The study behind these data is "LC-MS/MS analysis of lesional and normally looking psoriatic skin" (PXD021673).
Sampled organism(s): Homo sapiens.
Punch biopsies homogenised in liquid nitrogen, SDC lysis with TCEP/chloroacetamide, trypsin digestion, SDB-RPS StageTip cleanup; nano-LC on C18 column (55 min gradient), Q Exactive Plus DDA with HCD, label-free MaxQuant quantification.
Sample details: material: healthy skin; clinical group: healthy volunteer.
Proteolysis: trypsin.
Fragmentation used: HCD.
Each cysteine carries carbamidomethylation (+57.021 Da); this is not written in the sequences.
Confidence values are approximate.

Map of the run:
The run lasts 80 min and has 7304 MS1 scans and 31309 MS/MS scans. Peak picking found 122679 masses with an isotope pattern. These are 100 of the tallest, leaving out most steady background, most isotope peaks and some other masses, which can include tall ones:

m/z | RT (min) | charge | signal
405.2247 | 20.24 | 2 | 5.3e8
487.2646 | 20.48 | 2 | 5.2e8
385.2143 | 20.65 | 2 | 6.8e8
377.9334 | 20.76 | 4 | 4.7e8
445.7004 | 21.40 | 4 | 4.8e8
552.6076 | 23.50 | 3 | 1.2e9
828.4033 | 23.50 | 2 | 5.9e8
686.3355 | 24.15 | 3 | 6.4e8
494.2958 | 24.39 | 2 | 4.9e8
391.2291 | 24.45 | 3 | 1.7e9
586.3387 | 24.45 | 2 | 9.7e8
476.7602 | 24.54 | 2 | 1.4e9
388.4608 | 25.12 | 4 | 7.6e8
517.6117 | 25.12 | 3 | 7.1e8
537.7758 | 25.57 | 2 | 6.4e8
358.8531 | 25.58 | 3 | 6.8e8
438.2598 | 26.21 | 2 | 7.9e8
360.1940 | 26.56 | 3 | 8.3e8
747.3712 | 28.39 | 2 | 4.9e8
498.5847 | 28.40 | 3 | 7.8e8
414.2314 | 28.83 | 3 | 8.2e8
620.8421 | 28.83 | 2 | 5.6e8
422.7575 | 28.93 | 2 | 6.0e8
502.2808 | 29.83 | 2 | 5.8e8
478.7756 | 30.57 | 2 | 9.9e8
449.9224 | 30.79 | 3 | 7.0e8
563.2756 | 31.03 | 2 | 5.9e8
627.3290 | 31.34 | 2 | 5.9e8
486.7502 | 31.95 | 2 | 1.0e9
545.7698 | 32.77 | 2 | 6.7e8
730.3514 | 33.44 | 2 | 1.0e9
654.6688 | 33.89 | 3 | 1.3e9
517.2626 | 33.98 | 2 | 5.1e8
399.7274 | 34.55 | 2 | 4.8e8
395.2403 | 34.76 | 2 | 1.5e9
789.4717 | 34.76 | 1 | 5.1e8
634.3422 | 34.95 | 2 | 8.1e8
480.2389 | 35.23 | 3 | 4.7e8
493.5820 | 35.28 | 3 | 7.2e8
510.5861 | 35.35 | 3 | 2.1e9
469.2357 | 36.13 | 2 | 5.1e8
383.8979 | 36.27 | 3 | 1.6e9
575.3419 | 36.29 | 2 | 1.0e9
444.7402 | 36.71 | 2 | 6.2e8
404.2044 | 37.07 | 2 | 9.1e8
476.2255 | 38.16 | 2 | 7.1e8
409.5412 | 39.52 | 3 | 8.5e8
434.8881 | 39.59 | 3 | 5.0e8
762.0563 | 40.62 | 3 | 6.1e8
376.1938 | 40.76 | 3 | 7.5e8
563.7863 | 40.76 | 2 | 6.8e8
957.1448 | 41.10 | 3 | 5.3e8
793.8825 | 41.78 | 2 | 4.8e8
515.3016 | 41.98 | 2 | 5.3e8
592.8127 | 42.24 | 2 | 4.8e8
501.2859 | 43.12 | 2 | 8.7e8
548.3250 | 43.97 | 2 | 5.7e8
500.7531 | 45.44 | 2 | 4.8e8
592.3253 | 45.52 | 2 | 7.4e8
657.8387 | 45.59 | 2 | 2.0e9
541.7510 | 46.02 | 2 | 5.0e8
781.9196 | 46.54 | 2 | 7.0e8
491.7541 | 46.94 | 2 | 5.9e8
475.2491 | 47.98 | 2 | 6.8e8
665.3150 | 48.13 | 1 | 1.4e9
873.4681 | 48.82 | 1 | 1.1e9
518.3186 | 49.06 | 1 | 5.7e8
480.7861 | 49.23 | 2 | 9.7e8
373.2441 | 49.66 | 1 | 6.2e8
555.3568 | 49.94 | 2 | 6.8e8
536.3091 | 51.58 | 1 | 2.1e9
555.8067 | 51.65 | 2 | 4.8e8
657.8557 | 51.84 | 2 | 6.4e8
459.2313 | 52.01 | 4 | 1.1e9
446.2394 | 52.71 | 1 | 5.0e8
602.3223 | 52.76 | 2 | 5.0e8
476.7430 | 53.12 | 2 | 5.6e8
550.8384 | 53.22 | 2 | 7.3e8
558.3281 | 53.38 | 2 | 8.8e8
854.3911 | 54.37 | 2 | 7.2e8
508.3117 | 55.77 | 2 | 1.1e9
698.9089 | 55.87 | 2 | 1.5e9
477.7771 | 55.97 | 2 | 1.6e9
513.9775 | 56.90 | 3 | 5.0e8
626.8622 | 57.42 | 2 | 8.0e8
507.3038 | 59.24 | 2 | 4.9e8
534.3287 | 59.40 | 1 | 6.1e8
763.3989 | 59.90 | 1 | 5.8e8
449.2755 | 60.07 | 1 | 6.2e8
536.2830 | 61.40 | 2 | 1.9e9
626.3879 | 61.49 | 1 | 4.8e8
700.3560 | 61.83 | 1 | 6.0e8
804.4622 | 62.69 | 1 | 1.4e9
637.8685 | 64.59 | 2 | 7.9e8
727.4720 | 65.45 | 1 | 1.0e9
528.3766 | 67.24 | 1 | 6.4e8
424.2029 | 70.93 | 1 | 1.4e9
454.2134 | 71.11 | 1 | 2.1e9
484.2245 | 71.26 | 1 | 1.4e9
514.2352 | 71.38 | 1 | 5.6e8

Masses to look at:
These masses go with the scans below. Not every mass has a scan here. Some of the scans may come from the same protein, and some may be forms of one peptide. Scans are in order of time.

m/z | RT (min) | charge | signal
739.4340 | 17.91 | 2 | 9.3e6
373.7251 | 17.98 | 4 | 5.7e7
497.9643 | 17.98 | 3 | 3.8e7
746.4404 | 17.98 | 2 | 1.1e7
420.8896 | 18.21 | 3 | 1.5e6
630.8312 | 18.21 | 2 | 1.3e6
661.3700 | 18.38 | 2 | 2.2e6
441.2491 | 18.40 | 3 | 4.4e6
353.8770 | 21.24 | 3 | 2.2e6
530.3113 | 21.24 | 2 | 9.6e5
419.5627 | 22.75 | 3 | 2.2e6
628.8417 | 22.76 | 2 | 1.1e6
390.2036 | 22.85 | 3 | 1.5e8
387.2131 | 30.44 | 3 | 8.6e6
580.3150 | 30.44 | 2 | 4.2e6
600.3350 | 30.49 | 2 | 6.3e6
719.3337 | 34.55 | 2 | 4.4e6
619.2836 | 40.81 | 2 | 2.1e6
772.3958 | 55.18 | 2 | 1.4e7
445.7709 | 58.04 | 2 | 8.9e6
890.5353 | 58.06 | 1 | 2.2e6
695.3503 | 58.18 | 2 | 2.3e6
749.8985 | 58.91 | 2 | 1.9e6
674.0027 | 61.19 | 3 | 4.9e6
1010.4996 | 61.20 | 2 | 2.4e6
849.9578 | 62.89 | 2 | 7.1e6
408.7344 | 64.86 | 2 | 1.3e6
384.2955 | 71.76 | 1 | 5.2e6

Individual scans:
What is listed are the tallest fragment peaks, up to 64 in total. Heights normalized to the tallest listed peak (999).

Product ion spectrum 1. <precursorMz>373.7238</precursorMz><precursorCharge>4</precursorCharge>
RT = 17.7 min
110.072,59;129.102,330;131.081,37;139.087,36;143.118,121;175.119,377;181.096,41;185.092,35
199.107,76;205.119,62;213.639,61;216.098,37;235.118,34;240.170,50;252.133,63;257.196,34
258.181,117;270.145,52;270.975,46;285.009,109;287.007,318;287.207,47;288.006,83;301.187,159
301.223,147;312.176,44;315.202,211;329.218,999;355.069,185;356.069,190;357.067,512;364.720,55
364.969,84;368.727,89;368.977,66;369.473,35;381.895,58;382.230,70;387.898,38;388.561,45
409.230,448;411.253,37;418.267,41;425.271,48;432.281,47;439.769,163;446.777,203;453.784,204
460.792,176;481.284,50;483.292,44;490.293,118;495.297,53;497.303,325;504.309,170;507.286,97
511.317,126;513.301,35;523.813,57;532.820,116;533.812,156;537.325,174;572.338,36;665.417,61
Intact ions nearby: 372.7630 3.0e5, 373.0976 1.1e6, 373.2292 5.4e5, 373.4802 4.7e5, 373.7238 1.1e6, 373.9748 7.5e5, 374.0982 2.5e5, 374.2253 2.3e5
First choice: K[Trimethyl]SAPSTGGVKKPHR
Probability correct: 70%
Could also be: another sequence or form [30%]
Peaks accounted for: 329.218 (b3), 409.230 (y3), 175.119 (y1), 537.325 (y4), 439.769 (y8^2), 533.812 (y10^2), 301.223 (a3), 490.293 (y9^2), 258.181 (b2), 205.119 (y3^2), 665.417 (y5), 213.639 (b4^2), 110.072 (immonium H), 495.297 (b5-H2O), 481.284 (y9-H2O^2), 240.170 (b2-H2O), 388.561 (y11^3), 312.176 (y2), 216.098 (int(TGG)), 185.092 (int(PS)), 513.301 (b5), 235.118 (int(PH)), 257.196 (int(KK))

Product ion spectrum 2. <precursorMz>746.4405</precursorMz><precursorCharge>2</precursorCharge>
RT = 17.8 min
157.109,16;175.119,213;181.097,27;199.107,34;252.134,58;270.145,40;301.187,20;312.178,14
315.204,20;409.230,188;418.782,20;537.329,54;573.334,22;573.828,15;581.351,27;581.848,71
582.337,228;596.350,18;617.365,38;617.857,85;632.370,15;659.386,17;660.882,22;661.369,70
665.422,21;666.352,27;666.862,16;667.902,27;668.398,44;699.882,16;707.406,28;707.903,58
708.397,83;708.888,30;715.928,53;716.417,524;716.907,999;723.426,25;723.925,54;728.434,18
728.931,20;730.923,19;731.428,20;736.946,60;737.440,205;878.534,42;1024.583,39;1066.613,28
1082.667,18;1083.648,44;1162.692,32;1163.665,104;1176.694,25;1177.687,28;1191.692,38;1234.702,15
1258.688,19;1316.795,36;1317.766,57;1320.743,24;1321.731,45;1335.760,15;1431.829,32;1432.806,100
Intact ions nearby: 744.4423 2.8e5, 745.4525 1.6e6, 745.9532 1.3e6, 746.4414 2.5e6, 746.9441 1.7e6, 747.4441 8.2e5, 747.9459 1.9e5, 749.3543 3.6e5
First choice: K[Trimethyl]SAPSTGGVKKPHR
Probability correct: 90%
Could also be: n/a
Peaks accounted for: 582.337 (y11^2), 175.119 (y1), 737.440 (precursor-H2O^2), 409.230 (y3), 1163.665 (y11), 617.857 (y12^2), 581.848 (b12-H2O^2), 661.369 (y13^2), 1317.766 (b13), 537.329 (y4), 1321.731 (y13), 1083.648 (b11), 878.534 (y8), 1162.692 (b12-H2O), 1066.613 (y10), 573.334 (y11-H2O^2), 665.422 (y5), 659.386 (b13^2), 157.109 (y1-H2O), 1234.702 (y12), 573.828 (y11-NH3^2), 312.178 (y2)

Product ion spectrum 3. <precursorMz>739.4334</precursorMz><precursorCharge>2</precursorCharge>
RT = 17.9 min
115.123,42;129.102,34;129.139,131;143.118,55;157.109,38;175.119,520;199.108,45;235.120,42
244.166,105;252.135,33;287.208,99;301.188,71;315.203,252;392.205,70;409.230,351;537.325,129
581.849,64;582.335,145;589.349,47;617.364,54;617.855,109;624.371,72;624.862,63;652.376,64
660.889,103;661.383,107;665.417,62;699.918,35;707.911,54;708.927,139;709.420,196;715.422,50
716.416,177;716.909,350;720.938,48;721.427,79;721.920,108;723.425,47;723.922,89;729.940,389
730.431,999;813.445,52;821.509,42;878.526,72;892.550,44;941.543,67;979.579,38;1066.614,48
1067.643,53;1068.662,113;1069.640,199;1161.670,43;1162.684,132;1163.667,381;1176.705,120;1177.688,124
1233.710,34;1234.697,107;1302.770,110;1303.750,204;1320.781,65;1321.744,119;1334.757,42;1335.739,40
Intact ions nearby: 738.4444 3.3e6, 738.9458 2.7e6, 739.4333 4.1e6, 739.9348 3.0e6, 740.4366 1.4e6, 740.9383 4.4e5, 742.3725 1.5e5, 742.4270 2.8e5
Against scan 2, this peptide measures about 14.01 Da lighter. Shared peaks include that scan's y5, y8, y10, y11, y11^2, y12, y12^2 and y13. Moved by the same mass, divided by the ion's charge: that scan's b11 to 1069.640, b13 to 1303.750, b13^2 to 652.376.
First choice: [Dimethyl]-KSAPSTGGVKKPHR
Probability correct: 75%
Could also be: K[Dimethyl]SAPSTGGVKKPHR [15%]
Peaks accounted for (top candidate): 730.431 (precursor-H2O^2), 175.119 (y1), 1163.667 (y11), 409.230 (y3), 315.203 (b3), 1303.750 (b13), 1069.640 (b11), 582.335 (y11^2), 129.139 (a1), 537.325 (y4), 1321.744 (y13), 617.855 (y12^2), 1234.697 (y12), 244.166 (b2), 287.208 (a3), 878.526 (y8), 392.205 (y3-NH3), 941.543 (b10), 652.376 (b13^2), 665.417 (y5), 813.445 (b9), 1066.614 (y10), 235.120 (int(PH)), 821.509 (y7), 157.109 (y1-H2O), 979.579 (y9)

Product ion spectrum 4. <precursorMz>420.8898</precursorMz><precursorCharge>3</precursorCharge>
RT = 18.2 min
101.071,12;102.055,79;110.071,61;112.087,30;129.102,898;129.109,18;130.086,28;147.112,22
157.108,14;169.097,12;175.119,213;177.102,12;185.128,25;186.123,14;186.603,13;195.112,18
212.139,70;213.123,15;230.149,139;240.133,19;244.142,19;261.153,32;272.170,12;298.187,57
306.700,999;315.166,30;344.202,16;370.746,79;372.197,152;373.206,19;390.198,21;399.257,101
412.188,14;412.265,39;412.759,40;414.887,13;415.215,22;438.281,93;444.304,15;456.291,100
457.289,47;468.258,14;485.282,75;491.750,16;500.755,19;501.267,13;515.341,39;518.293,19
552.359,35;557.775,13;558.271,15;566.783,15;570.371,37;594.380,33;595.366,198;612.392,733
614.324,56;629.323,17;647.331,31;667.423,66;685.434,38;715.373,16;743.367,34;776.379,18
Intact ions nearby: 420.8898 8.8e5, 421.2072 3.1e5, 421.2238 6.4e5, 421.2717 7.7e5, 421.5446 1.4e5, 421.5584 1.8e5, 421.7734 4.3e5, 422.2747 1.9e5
First choice: RGSALEEKENK
Probability correct: 90%
Could also be: n/a
Peaks accounted for: 129.102 (y1-H2O), 372.197 (b4), 102.055 (immonium E), 485.282 (b5), 614.324 (b6), 457.289 (a5), 743.367 (b7), 261.153 (y2), 647.331 (y5), 112.087 (immonium R-NH3), 315.166 (y5-H2O^2), 130.086 (y1-NH3), 415.215 (precursor-NH3^3), 147.112 (y1), 390.198 (y3), 518.293 (y4), 500.755 (b9^2), 776.379 (y6), 629.323 (y5-H2O), 344.202 (a4), 715.373 (a7), 491.750 (b9-H2O^2), 468.258 (b5-NH3), 414.887 (precursor-H2O^3), 557.775 (b10^2), 186.603 (b4^2), 501.267 (y4-NH3)

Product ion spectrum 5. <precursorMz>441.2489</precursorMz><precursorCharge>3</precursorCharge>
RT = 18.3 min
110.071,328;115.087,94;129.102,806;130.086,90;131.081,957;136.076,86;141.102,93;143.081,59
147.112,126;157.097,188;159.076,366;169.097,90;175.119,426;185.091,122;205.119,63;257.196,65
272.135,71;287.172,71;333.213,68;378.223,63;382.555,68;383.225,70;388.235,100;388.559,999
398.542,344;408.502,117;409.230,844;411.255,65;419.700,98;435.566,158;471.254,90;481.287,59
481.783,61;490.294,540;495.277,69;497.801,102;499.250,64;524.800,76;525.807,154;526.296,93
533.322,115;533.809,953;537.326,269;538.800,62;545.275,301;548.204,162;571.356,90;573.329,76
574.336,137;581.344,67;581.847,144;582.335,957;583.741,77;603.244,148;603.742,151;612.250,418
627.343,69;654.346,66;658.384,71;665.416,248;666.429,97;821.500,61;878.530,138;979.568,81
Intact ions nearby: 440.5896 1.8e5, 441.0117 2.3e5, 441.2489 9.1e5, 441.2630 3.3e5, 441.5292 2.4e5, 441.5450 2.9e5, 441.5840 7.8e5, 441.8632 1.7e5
Relative to scan 2, this peptide measures about 170.14 Da lighter. Shared peaks include scan 2's y1, y3, y4, y5, y8 and y11^2.
First choice: SAPSTGGVKKPHR
Probability correct: 99%
Could also be: n/a
Peaks accounted for: 388.559 (y11^3), 582.335 (y11^2), 131.081 (a2), 533.809 (y10^2), 409.230 (y3), 129.102 (int(GV-CO)), 490.294 (y9^2), 175.119 (y1), 159.076 (b2), 110.071 (immonium H), 537.326 (y4), 665.416 (y5), 157.097 (int(GV)), 878.530 (y8), 185.091 (int(PS)), 141.102 (int(AP-CO)), 169.097 (int(AP)), 524.800 (y10-H2O^2), 573.329 (y11-H2O^2), 333.213 (y5^2), 411.255 (y7^2), 257.196 (int(KK)), 499.250 (int(PSTGGV)), 205.119 (y3^2), 481.783 (y9-NH3^2), 481.287 (y9-H2O^2)

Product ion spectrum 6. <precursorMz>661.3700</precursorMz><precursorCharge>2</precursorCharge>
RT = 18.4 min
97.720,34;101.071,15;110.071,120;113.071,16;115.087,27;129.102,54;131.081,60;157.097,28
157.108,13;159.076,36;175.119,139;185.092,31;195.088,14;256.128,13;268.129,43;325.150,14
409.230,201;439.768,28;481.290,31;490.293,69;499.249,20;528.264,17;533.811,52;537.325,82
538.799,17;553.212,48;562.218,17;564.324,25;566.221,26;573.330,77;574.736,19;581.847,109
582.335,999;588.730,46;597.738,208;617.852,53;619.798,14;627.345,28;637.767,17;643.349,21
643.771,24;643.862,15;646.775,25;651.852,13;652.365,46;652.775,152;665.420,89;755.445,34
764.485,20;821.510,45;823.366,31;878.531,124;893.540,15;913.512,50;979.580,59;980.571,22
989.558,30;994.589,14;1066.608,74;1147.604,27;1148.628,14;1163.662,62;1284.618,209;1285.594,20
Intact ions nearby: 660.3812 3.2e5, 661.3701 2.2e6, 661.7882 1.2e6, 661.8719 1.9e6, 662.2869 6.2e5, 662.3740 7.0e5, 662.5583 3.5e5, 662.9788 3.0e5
Same neutral mass as scan 5, at another charge and at about the same time. The peaks in common include that scan's y1, y3, y4, y5, y8, y9^2, y10^2 and y11^2.
First choice: SAPSTGGVKKPHR
Probability correct: 99%
Could also be: n/a
Peaks accounted for: 582.335 (y11^2), 409.230 (y3), 175.119 (y1), 878.531 (y8), 110.071 (immonium H), 665.420 (y5), 537.325 (y4), 573.330 (y11-H2O^2), 1066.608 (y10), 490.293 (y9^2), 1163.662 (y11), 131.081 (a2), 979.580 (y9), 129.102 (int(GV-CO)), 617.852 (y12^2), 533.811 (y10^2), 913.512 (b10), 652.365 (precursor-H2O^2), 821.510 (y7), 159.076 (b2), 185.092 (int(PS)), 481.290 (y9-H2O^2), 157.097 (int(GV)), 439.768 (y8^2), 499.249 (int(PSTGGV)), 764.485 (y6), 325.150 (b4-H2O), 256.128 (b3), 157.108 (y1-H2O)

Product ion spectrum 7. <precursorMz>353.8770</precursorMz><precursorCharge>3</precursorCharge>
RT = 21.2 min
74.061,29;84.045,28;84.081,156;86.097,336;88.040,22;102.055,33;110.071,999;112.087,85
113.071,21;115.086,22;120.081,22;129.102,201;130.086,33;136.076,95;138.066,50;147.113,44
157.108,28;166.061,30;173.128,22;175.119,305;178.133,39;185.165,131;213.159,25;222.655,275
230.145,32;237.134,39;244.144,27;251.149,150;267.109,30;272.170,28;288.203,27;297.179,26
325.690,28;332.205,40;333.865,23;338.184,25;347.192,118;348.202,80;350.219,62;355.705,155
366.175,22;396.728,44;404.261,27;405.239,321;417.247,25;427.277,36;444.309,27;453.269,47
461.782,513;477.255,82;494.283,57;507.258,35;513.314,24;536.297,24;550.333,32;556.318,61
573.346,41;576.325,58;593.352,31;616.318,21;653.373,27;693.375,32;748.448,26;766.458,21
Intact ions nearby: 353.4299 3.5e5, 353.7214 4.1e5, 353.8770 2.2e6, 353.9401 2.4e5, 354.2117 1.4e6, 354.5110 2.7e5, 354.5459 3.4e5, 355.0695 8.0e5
First choice: HLVHELRR
Probability correct: 99%
Could also be: n/a
Peaks accounted for: 110.071 (immonium H), 461.782 (y7^2), 86.097 (immonium L/I), 405.239 (y6^2), 175.119 (y1), 222.655 (y3^2), 355.705 (y5^2), 251.149 (b2), 185.165 (int(LV-CO)), 347.192 (y5-NH3^2), 112.087 (immonium R-NH3), 348.202 (precursor-NH3^3), 350.219 (b3), 556.318 (y4-NH3), 453.269 (y7-NH3^2), 396.728 (y6-NH3^2), 573.346 (y4), 332.205 (b3-H2O), 237.134 (int(VH)), 427.277 (y3-NH3), 102.055 (immonium E), 693.375 (y5-NH3), 267.109 (int(HE)), 84.045 (immonium E-H2O), 157.108 (y1-H2O), 244.144 (b4^2), 213.159 (int(LV)), 366.175 (int(VHE)), 616.318 (b5)

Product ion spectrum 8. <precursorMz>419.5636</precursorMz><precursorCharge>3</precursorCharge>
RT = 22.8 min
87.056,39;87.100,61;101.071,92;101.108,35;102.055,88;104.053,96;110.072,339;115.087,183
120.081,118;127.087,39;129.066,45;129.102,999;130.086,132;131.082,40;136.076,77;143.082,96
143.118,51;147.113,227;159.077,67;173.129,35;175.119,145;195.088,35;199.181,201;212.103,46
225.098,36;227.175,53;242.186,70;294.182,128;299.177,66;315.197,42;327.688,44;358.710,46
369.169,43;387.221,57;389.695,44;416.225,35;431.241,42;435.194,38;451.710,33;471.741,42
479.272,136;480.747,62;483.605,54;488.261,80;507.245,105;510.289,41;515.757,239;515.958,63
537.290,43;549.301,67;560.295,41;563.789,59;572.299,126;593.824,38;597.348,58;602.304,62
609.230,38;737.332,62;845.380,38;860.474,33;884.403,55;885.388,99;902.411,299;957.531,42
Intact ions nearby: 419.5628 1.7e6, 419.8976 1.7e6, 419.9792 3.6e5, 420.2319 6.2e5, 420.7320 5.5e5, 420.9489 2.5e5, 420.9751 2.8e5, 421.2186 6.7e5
First choice: ILKGNENGHFK
Probability correct: 99%
Could also be: n/a
Peaks accounted for: 129.102 (y1-H2O), 110.072 (immonium H), 902.411 (y8), 515.757 (y9^2), 147.113 (y1), 199.181 (a2), 130.086 (y1-NH3), 294.182 (y2), 572.299 (y10^2), 120.081 (immonium F), 507.245 (y9-NH3^2), 885.388 (y8-NH3), 102.055 (immonium E), 488.261 (y4), 242.186 (int(LK)), 602.304 (y5), 563.789 (y10-NH3^2), 884.403 (y8-H2O), 227.175 (b2), 431.241 (y3), 87.056 (immonium N), 195.088 (int(GH)), 101.108 (immonium K), 451.710 (y8^2)

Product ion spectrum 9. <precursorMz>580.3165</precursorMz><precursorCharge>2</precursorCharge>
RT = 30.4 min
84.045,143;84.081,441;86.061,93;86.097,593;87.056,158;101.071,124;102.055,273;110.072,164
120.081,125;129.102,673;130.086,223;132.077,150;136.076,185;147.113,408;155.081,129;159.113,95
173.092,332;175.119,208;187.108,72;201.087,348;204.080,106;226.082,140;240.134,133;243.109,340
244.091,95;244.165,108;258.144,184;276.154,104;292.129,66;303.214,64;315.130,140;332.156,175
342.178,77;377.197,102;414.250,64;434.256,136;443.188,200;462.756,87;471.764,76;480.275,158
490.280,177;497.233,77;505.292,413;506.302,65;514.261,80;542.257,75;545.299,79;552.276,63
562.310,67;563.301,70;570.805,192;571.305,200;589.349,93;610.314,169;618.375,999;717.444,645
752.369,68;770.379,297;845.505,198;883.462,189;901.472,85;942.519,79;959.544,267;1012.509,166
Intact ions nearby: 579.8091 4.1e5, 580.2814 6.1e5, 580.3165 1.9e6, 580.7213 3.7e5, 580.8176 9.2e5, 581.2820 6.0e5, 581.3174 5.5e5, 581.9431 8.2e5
First choice: AENQVLAMRK
Probability correct: 99%
Could also be: n/a
Peaks accounted for: 618.375 (y5), 129.102 (y1-H2O), 717.444 (y6), 86.097 (immonium L/I), 84.081 (immonium K-NH3), 505.292 (y4), 147.113 (y1), 201.087 (b2), 243.109 (int(NQ)), 173.092 (a2), 102.055 (immonium E), 959.544 (y8), 130.086 (y1-NH3), 443.188 (b4), 571.305 (precursor-H2O^2), 845.505 (y7), 87.056 (immonium N), 480.275 (y8^2), 84.045 (immonium E-H2O), 226.082 (int(EN-H2O)), 315.130 (b3), 434.256 (y3), 101.071 (immonium Q), 244.091 (int(EN)), 514.261 (a5), 942.519 (y8-NH3), 342.178 (int(NQV)), 471.764 (y8-NH3^2), 542.257 (b5), 303.214 (y2)

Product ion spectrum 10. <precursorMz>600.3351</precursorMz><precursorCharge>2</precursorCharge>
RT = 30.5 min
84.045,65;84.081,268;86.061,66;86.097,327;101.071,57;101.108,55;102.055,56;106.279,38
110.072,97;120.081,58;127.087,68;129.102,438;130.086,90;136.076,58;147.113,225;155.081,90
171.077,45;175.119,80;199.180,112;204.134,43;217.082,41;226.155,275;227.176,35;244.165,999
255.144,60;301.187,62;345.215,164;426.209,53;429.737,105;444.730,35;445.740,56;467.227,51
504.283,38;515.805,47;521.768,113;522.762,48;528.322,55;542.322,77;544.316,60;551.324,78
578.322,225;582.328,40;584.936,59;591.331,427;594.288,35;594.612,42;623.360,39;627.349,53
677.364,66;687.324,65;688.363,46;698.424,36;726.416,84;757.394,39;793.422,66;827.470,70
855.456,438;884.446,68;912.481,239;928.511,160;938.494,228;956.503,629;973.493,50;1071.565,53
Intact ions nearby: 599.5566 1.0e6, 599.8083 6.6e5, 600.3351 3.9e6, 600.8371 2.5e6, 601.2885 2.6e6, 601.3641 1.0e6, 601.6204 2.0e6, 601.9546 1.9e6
First choice: ILDREVETPK
Probability correct: 99%
Could also be: n/a
Peaks accounted for: 244.165 (y2), 956.503 (b8), 855.456 (b7), 129.102 (y1-H2O), 591.331 (precursor-H2O^2), 86.097 (immonium L/I), 226.155 (y2-H2O), 84.081 (immonium K-NH3), 938.494 (b8-H2O), 147.113 (y1), 345.215 (y3), 928.511 (a8), 199.180 (a2), 429.737 (y7^2), 130.086 (y1-NH3), 726.416 (b6), 84.045 (immonium E-H2O), 102.055 (immonium E), 101.108 (immonium K), 627.349 (b5), 973.493 (y8), 698.424 (a6), 227.176 (b2)

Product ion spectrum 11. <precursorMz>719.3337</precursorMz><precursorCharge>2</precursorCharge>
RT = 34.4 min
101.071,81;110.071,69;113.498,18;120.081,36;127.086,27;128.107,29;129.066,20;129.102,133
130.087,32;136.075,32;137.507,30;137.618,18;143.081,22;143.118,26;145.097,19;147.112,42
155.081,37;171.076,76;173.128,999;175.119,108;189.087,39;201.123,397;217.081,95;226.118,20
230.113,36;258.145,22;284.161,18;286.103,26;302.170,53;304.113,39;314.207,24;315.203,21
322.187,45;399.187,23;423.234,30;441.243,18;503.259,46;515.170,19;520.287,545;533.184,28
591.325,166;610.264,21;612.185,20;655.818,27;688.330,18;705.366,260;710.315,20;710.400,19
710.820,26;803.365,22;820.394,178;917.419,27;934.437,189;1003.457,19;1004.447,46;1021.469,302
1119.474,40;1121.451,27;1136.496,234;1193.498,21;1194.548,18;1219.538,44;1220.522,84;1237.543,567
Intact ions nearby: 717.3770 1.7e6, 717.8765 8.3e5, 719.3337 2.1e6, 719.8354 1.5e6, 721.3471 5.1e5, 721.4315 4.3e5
First choice: TVTDSNDNAPTFR
Probability correct: 99%
Could also be: n/a
Peaks accounted for: 173.128 (a2), 1237.543 (y11), 520.287 (y4), 201.123 (b2), 1021.469 (y9), 705.366 (y6), 1136.496 (y10), 934.437 (y8), 820.394 (y7), 591.325 (y5), 175.119 (y1), 217.081 (int(TD)), 1220.522 (y11-NH3), 302.170 (b3), 503.259 (y4-NH3), 1004.447 (y9-NH3), 322.187 (y2), 1219.538 (y11-H2O), 1119.474 (y10-NH3), 189.087 (int(TD-CO)), 304.113 (int(TDS)), 120.081 (immonium F), 423.234 (y3), 710.820 (precursor-NH3^2), 286.103 (int(TDS-H2O)), 399.187 (b4-H2O), 803.365 (y7-NH3), 610.264 (y11-H2O^2), 1003.457 (y9-H2O), 284.161 (b3-H2O)

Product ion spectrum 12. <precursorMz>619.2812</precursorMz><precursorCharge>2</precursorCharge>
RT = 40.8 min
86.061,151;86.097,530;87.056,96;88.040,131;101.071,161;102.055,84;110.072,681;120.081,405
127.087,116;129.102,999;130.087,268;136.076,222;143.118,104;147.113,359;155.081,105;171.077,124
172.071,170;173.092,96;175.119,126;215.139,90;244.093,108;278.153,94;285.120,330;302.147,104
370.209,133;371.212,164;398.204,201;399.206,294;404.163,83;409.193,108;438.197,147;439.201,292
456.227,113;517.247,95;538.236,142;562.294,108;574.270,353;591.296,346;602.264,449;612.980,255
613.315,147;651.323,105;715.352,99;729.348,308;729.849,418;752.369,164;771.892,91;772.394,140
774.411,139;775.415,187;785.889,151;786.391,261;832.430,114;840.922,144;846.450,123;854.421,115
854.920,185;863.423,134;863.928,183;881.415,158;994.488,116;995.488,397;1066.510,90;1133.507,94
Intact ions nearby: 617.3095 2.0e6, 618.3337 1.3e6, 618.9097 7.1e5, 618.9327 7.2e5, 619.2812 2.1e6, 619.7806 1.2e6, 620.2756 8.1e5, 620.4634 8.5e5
First choice: NGGQETIEMMK
Probability correct: 99%
Could also be: n/a
Peaks accounted for: 129.102 (y1-H2O), 86.097 (immonium L/I), 147.113 (y1), 130.087 (y1-NH3), 172.071 (b2), 752.369 (y6), 101.071 (immonium Q), 881.415 (y7), 538.236 (y4), 409.193 (y3), 651.323 (y5), 87.056 (a1), 278.153 (y2), 102.055 (immonium E)

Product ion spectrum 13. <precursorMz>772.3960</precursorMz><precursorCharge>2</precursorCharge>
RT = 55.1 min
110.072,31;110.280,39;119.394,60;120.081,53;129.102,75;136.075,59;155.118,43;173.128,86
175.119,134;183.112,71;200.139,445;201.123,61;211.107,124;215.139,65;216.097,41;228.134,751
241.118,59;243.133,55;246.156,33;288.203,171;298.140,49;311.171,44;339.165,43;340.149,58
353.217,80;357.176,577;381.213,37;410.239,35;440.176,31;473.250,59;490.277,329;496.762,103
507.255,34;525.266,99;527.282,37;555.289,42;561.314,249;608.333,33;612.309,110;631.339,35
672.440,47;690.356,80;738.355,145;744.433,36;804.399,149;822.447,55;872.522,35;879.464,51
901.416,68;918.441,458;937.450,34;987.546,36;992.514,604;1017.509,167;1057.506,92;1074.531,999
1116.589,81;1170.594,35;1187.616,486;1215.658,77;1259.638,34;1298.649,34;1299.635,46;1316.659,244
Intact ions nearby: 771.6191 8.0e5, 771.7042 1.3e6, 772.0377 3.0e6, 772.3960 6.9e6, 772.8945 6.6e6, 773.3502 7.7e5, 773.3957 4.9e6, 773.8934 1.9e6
First choice: NLEIGVNNEAPFAR
Probability correct: 99%
Could also be: n/a
Peaks accounted for: 1074.531 (y10), 228.134 (b2), 357.176 (b3), 1187.616 (y11), 918.441 (y8), 200.139 (a2), 490.277 (y4), 561.314 (y5), 1316.659 (y12), 1017.509 (y9), 804.399 (y7), 175.119 (y1), 211.107 (b2-NH3), 1057.506 (y10-NH3), 690.356 (y6), 901.416 (y8-NH3), 215.139 (int(LE-CO)), 473.250 (y4-NH3), 340.149 (b3-NH3), 243.133 (int(LE)), 120.081 (immonium F), 298.140 (int(EAP)), 1299.635 (y12-NH3), 339.165 (b3-H2O), 527.282 (b5), 1170.594 (y11-NH3), 608.333 (b6-H2O), 246.156 (y2)

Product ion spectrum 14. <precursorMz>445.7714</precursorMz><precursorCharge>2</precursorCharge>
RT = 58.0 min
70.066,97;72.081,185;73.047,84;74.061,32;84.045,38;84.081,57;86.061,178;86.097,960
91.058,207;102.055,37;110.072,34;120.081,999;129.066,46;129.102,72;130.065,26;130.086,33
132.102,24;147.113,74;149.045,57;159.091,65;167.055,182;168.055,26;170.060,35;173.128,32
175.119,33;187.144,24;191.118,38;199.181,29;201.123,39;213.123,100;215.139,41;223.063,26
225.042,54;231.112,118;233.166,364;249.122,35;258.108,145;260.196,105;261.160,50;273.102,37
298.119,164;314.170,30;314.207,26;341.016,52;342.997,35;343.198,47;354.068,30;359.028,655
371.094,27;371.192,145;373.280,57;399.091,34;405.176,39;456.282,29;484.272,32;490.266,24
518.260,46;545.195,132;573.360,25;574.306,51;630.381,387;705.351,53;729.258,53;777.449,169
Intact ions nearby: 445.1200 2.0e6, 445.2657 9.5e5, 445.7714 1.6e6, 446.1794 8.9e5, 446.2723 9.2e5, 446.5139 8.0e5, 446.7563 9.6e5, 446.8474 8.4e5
First choice: LFGAEILK
Probability correct: 99%
Could also be: n/a
Peaks accounted for: 120.081 (immonium F), 86.097 (immonium L/I), 630.381 (y6), 233.166 (a2), 777.449 (y7), 258.108 (int(GAE)), 371.192 (int(GAEI)), 260.196 (y2), 147.113 (y1), 129.102 (y1-H2O), 84.081 (immonium K-NH3), 373.280 (y3), 261.160 (b2), 518.260 (b5), 129.066 (int(GA)), 405.176 (int(FGAE)), 84.045 (immonium E-H2O), 102.055 (immonium E), 130.086 (y1-NH3), 314.170 (int(AEI)), 573.360 (y5), 490.266 (a5)

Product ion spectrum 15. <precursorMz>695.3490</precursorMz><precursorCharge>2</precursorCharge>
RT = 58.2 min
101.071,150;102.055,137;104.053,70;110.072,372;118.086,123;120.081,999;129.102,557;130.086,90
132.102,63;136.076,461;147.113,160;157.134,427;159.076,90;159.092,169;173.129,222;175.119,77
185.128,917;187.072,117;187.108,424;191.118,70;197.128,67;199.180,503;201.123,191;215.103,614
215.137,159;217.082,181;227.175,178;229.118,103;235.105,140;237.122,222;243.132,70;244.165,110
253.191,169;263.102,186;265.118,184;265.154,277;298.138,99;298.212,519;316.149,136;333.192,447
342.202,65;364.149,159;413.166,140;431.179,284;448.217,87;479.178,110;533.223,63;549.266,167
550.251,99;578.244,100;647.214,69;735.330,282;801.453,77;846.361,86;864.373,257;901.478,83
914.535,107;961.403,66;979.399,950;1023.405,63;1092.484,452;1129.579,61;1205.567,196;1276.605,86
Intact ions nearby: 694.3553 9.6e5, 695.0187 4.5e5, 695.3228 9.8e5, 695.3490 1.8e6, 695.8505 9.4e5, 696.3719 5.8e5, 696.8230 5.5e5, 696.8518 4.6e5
First choice: LALIDEGETDWK
Probability correct: 99%
Could also be: n/a
Peaks accounted for: 979.399 (y8), 185.128 (b2), 129.102 (y1-H2O), 298.212 (b3), 1092.484 (y9), 333.192 (y2), 157.134 (a2), 735.330 (y6), 864.373 (y7), 1205.567 (y10), 159.092 (immonium W), 549.266 (y4), 147.113 (y1), 102.055 (immonium E), 130.086 (y1-NH3), 448.217 (y3), 846.361 (y7-H2O), 1276.605 (y11), 342.202 (int(LID))

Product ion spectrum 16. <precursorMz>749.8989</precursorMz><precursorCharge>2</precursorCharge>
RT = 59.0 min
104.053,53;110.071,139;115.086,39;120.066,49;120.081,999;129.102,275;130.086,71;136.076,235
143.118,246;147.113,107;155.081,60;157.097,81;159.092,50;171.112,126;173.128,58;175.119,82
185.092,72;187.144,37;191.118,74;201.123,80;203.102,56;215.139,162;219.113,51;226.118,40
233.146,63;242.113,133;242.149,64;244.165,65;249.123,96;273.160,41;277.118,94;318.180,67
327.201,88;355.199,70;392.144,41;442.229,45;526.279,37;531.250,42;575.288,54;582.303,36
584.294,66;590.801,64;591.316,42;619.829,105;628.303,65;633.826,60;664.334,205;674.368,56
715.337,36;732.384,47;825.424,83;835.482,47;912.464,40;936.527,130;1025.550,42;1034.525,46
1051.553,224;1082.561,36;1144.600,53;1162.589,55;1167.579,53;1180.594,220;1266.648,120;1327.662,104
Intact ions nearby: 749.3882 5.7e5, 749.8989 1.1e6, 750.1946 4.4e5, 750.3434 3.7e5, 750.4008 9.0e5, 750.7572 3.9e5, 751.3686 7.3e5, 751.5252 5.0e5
First choice: SPGLFSVHPSTGVIT
Probability correct: 99%
Could also be: n/a
Peaks accounted for: 120.081 (immonium F), 215.139 (y2-H2O), 110.071 (immonium H), 242.113 (b3), 1266.648 (b13), 327.201 (a4), 825.424 (b8), 157.097 (a2), 185.092 (b2), 355.199 (b4), 318.180 (int(GLF)), 584.294 (b12^2), 233.146 (y2), 633.826 (b13^2), 674.368 (y7), 575.288 (b12-H2O^2), 1144.600 (y11), 1167.579 (b12), 120.066 (y1), 442.229 (int(PSTGV))

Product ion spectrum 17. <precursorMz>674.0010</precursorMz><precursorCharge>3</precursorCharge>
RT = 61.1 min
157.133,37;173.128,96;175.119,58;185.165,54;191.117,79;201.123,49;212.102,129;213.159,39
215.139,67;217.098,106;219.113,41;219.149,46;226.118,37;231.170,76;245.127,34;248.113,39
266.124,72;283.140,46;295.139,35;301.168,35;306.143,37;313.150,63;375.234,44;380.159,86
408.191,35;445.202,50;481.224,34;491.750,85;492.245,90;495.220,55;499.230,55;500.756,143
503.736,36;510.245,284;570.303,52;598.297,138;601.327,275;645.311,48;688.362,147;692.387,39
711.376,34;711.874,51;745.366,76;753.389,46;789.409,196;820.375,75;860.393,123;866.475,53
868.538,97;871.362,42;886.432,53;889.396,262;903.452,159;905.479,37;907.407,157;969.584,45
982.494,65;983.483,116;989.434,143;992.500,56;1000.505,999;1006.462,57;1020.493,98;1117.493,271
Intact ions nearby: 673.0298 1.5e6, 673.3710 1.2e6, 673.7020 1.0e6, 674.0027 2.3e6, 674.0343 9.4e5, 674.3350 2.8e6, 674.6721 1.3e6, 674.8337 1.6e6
First choice: HGAPFYFSLPNTSPEISR
Probability correct: 99%
Could also be: n/a
Peaks accounted for: 1000.505 (y9), 510.245 (b5), 601.327 (y5), 889.396 (b8-H2O), 789.409 (y7), 903.452 (y8), 907.407 (b8), 688.362 (y6), 500.756 (y9^2), 212.102 (int(PN)), 983.483 (y9-NH3), 1020.493 (b9), 173.128 (int(SL-CO)), 491.750 (y9-H2O^2), 820.375 (b7), 266.124 (b3), 982.494 (y9-H2O), 313.150 (int(PNT)), 175.119 (y1), 992.500 (a9), 886.432 (y8-NH3), 445.202 (b8-H2O^2), 201.123 (int(SL)), 375.234 (y3), 248.113 (b3-H2O), 226.118 (int(GAP)), 295.139 (int(PNT-H2O)), 408.191 (int(PFY)), 301.168 (y5^2), 245.127 (y2-NH3)

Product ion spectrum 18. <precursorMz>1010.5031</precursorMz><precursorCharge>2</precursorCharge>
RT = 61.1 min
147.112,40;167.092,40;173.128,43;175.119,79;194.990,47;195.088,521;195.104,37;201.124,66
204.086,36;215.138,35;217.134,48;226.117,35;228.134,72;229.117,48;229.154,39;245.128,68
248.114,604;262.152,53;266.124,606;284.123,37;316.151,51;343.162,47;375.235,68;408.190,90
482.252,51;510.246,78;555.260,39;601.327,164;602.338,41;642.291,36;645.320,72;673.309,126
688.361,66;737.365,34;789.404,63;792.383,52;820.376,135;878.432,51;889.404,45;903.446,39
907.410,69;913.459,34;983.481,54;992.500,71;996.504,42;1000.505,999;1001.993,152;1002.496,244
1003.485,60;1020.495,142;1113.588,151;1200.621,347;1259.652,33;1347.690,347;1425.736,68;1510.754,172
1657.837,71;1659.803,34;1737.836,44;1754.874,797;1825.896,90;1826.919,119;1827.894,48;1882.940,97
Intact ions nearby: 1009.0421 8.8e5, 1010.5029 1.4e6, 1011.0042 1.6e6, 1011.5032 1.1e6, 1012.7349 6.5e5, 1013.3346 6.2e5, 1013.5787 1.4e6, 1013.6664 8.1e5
The same neutral mass as scan 17, in a different charge state and at about the same time. Shared peaks include that scan's b9, y1, y3, y5, y6, y7, y8 and y9.
First choice: HGAPFYFSLPNTSPEISR
Probability correct: 99%
Could also be: n/a
Peaks accounted for: 1000.505 (y9), 1754.874 (y15), 266.124 (b3), 248.114 (b3-H2O), 195.088 (b2), 1200.621 (y11), 1347.690 (y12), 1002.496 (precursor-NH3^2 13C), 1510.754 (y13), 601.327 (y5), 1001.993 (precursor-NH3^2), 1113.588 (y10), 1020.495 (b9), 820.376 (b7), 673.309 (b6), 1882.940 (y17), 1825.896 (y16), 408.190 (int(PFY)), 175.119 (y1), 510.246 (b5), 992.500 (a9), 907.410 (b8), 375.235 (y3), 245.128 (int(PF)), 201.124 (int(SL)), 688.361 (y6), 789.404 (y7), 983.481 (y9-NH3), 262.152 (y2), 792.383 (a7), 482.252 (a5), 217.134 (int(PF-CO)), 889.404 (b8-H2O), 1737.836 (y15-NH3), 173.128 (int(SL-CO)), 167.092 (a2), 903.446 (y8), 555.260 (int(PFYF)), 642.291 (int(PFYFS)), 226.117 (int(GAP)), 913.459 (y16^2)

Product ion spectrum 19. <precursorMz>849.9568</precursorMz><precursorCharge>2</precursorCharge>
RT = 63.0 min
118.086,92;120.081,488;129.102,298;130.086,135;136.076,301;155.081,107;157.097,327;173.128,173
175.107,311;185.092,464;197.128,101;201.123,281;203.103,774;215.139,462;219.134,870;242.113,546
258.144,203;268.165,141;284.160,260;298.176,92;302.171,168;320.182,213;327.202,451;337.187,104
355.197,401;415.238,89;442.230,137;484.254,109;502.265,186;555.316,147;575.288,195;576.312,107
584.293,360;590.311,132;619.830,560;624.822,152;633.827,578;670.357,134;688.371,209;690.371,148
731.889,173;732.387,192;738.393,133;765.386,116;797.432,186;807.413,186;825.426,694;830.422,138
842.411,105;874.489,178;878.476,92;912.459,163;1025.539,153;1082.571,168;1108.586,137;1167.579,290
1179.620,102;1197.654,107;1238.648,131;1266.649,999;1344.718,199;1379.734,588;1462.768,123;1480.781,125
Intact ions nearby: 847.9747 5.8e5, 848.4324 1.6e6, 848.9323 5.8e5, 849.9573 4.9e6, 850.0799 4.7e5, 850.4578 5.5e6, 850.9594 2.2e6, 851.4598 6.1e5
Against scan 16, this peptide measures about 200.12 Da heavier. The peaks in common include that scan's b2, b3, b4, b8, b12, b12^2, b13 and b13^2. Moved by the same mass: scan 16's y1 to 320.182 (y3 here), y7 to 874.489 (y9 here), y11 to 1344.718 (y13 here).
First choice: SPGLFSVHPSTGVITTV
Probability correct: 99%
Could also be: n/a
Peaks accounted for: 1266.649 (b13), 219.134 (y2), 203.103 (int(TT)), 825.426 (b8), 1379.734 (b14), 633.827 (b13^2), 242.113 (b3), 120.081 (immonium F), 185.092 (b2), 215.139 (int(IT)), 327.202 (a4), 355.197 (b4), 584.293 (b12^2), 157.097 (a2), 175.107 (int(TT-CO)), 1167.579 (b12), 201.123 (y2-H2O), 320.182 (y3), 688.371 (b7), 258.144 (int(TGV)), 1344.718 (y13), 575.288 (b12-H2O^2), 732.387 (b15-H2O^2 13C), 797.432 (y16-H2O^2), 502.265 (b5), 807.413 (b8-H2O), 874.489 (y9), 731.889 (b15-H2O^2), 302.171 (y3-H2O), 624.822 (b13-H2O^2), 690.371 (b14^2), 555.316 (int(PSTGVI)), 268.165 (int(PGL)), 442.230 (int(PSTGV)), 670.357 (b7-H2O), 1238.648 (a13), 1480.781 (b15), 1462.768 (b15-H2O), 484.254 (b5-H2O), 1197.654 (y12), 155.081 (int(PG)), 337.187 (b4-H2O), 197.128 (int(IT-H2O)), 118.086 (y1)

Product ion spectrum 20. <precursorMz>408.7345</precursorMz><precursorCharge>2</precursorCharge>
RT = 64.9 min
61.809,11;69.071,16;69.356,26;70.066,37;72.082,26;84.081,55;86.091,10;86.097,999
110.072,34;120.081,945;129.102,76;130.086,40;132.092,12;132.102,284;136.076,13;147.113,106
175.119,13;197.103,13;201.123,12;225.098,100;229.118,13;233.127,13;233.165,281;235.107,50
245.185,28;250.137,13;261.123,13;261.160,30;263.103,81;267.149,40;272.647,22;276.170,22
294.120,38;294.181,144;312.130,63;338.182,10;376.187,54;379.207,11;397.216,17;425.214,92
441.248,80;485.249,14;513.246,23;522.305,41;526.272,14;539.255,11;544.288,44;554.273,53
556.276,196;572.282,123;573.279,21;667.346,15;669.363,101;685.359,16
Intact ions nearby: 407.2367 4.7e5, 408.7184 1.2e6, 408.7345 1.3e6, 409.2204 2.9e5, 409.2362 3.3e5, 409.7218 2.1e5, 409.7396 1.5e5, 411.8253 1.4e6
First choice: SHSIFLI
Probability correct: 90%
Could also be: n/a
Peaks accounted for: 86.097 (immonium L/I), 120.081 (immonium F), 132.102 (y1), 233.165 (int(IF-CO)), 572.282 (b5), 225.098 (b2), 425.214 (b4), 312.130 (b3), 554.273 (b5-H2O), 544.288 (a5), 294.120 (b3-H2O), 110.072 (immonium H), 261.160 (int(IF)), 245.185 (y2), 397.216 (a4), 685.359 (b6), 485.249 (int(HSIF)), 197.103 (a2), 201.123 (int(SI)), 338.182 (int(HSI))

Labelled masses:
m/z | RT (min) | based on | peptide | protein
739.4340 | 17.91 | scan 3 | [Dimethyl]-KSAPSTGGVKKPHR (site uncertain) | H3-3A
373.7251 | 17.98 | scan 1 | K[Trimethyl]SAPSTGGVKKPHR (uncertain) | H3-3A, if the peptide is right
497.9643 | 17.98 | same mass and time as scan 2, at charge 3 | K[Trimethyl]SAPSTGGVKKPHR | H3-3A
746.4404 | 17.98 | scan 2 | K[Trimethyl]SAPSTGGVKKPHR | H3-3A
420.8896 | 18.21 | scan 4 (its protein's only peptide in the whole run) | RGSALEEKENK | TNFSF13B (rests on one peptide)
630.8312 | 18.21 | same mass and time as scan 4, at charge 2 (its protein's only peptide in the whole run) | RGSALEEKENK | TNFSF13B (rests on one peptide)
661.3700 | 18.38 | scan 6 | SAPSTGGVKKPHR | H3-3A
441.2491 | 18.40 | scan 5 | SAPSTGGVKKPHR | H3-3A
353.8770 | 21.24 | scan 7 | HLVHELRR | ACAA2
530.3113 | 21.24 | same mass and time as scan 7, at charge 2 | HLVHELRR | ACAA2
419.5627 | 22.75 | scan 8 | ILKGNENGHFK | DSC3
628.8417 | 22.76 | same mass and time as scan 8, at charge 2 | ILKGNENGHFK | DSC3
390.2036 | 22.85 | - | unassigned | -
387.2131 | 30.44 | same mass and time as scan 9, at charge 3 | AENQVLAMRK | BCAP31
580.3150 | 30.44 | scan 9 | AENQVLAMRK | BCAP31
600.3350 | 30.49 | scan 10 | ILDREVETPK | DSC3
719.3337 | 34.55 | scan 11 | TVTDSNDNAPTFR | DSC3
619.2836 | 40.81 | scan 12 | NGGQETIEMMK | DSC3
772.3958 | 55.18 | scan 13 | NLEIGVNNEAPFAR | DSC3
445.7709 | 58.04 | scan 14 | LFGAEILK | TALDO1
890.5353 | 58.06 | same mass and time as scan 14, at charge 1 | LFGAEILK | TALDO1
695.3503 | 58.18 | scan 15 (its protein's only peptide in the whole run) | LALIDEGETDWK | PPA2 (rests on one peptide)
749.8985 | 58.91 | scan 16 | SPGLFSVHPSTGVIT | DSC3
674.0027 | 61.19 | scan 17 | HGAPFYFSLPNTSPEISR | DSC3
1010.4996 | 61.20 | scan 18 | HGAPFYFSLPNTSPEISR | DSC3
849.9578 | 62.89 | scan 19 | SPGLFSVHPSTGVITTV | DSC3
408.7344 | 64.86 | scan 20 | SHSIFLI | KIF5B (or a close relative)
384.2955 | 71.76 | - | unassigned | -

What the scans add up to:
- Scans 2, 3, 5 and 6: 2 peptides of Histone H3.3 (H3-3A, P84243). These scans cover residues 28-41 of its 136 residues. Scan 1 may belong here too.
- Scans 8, 10, 11, 12, 13, 16, 17, 18 and 19: 8 peptides of Desmocollin-3 (DSC3, Q14574). These scans cover residues 291-307, 344-356, 395-405, 432-445, 532-541, 604-621 and 773-783 of its 896 residues.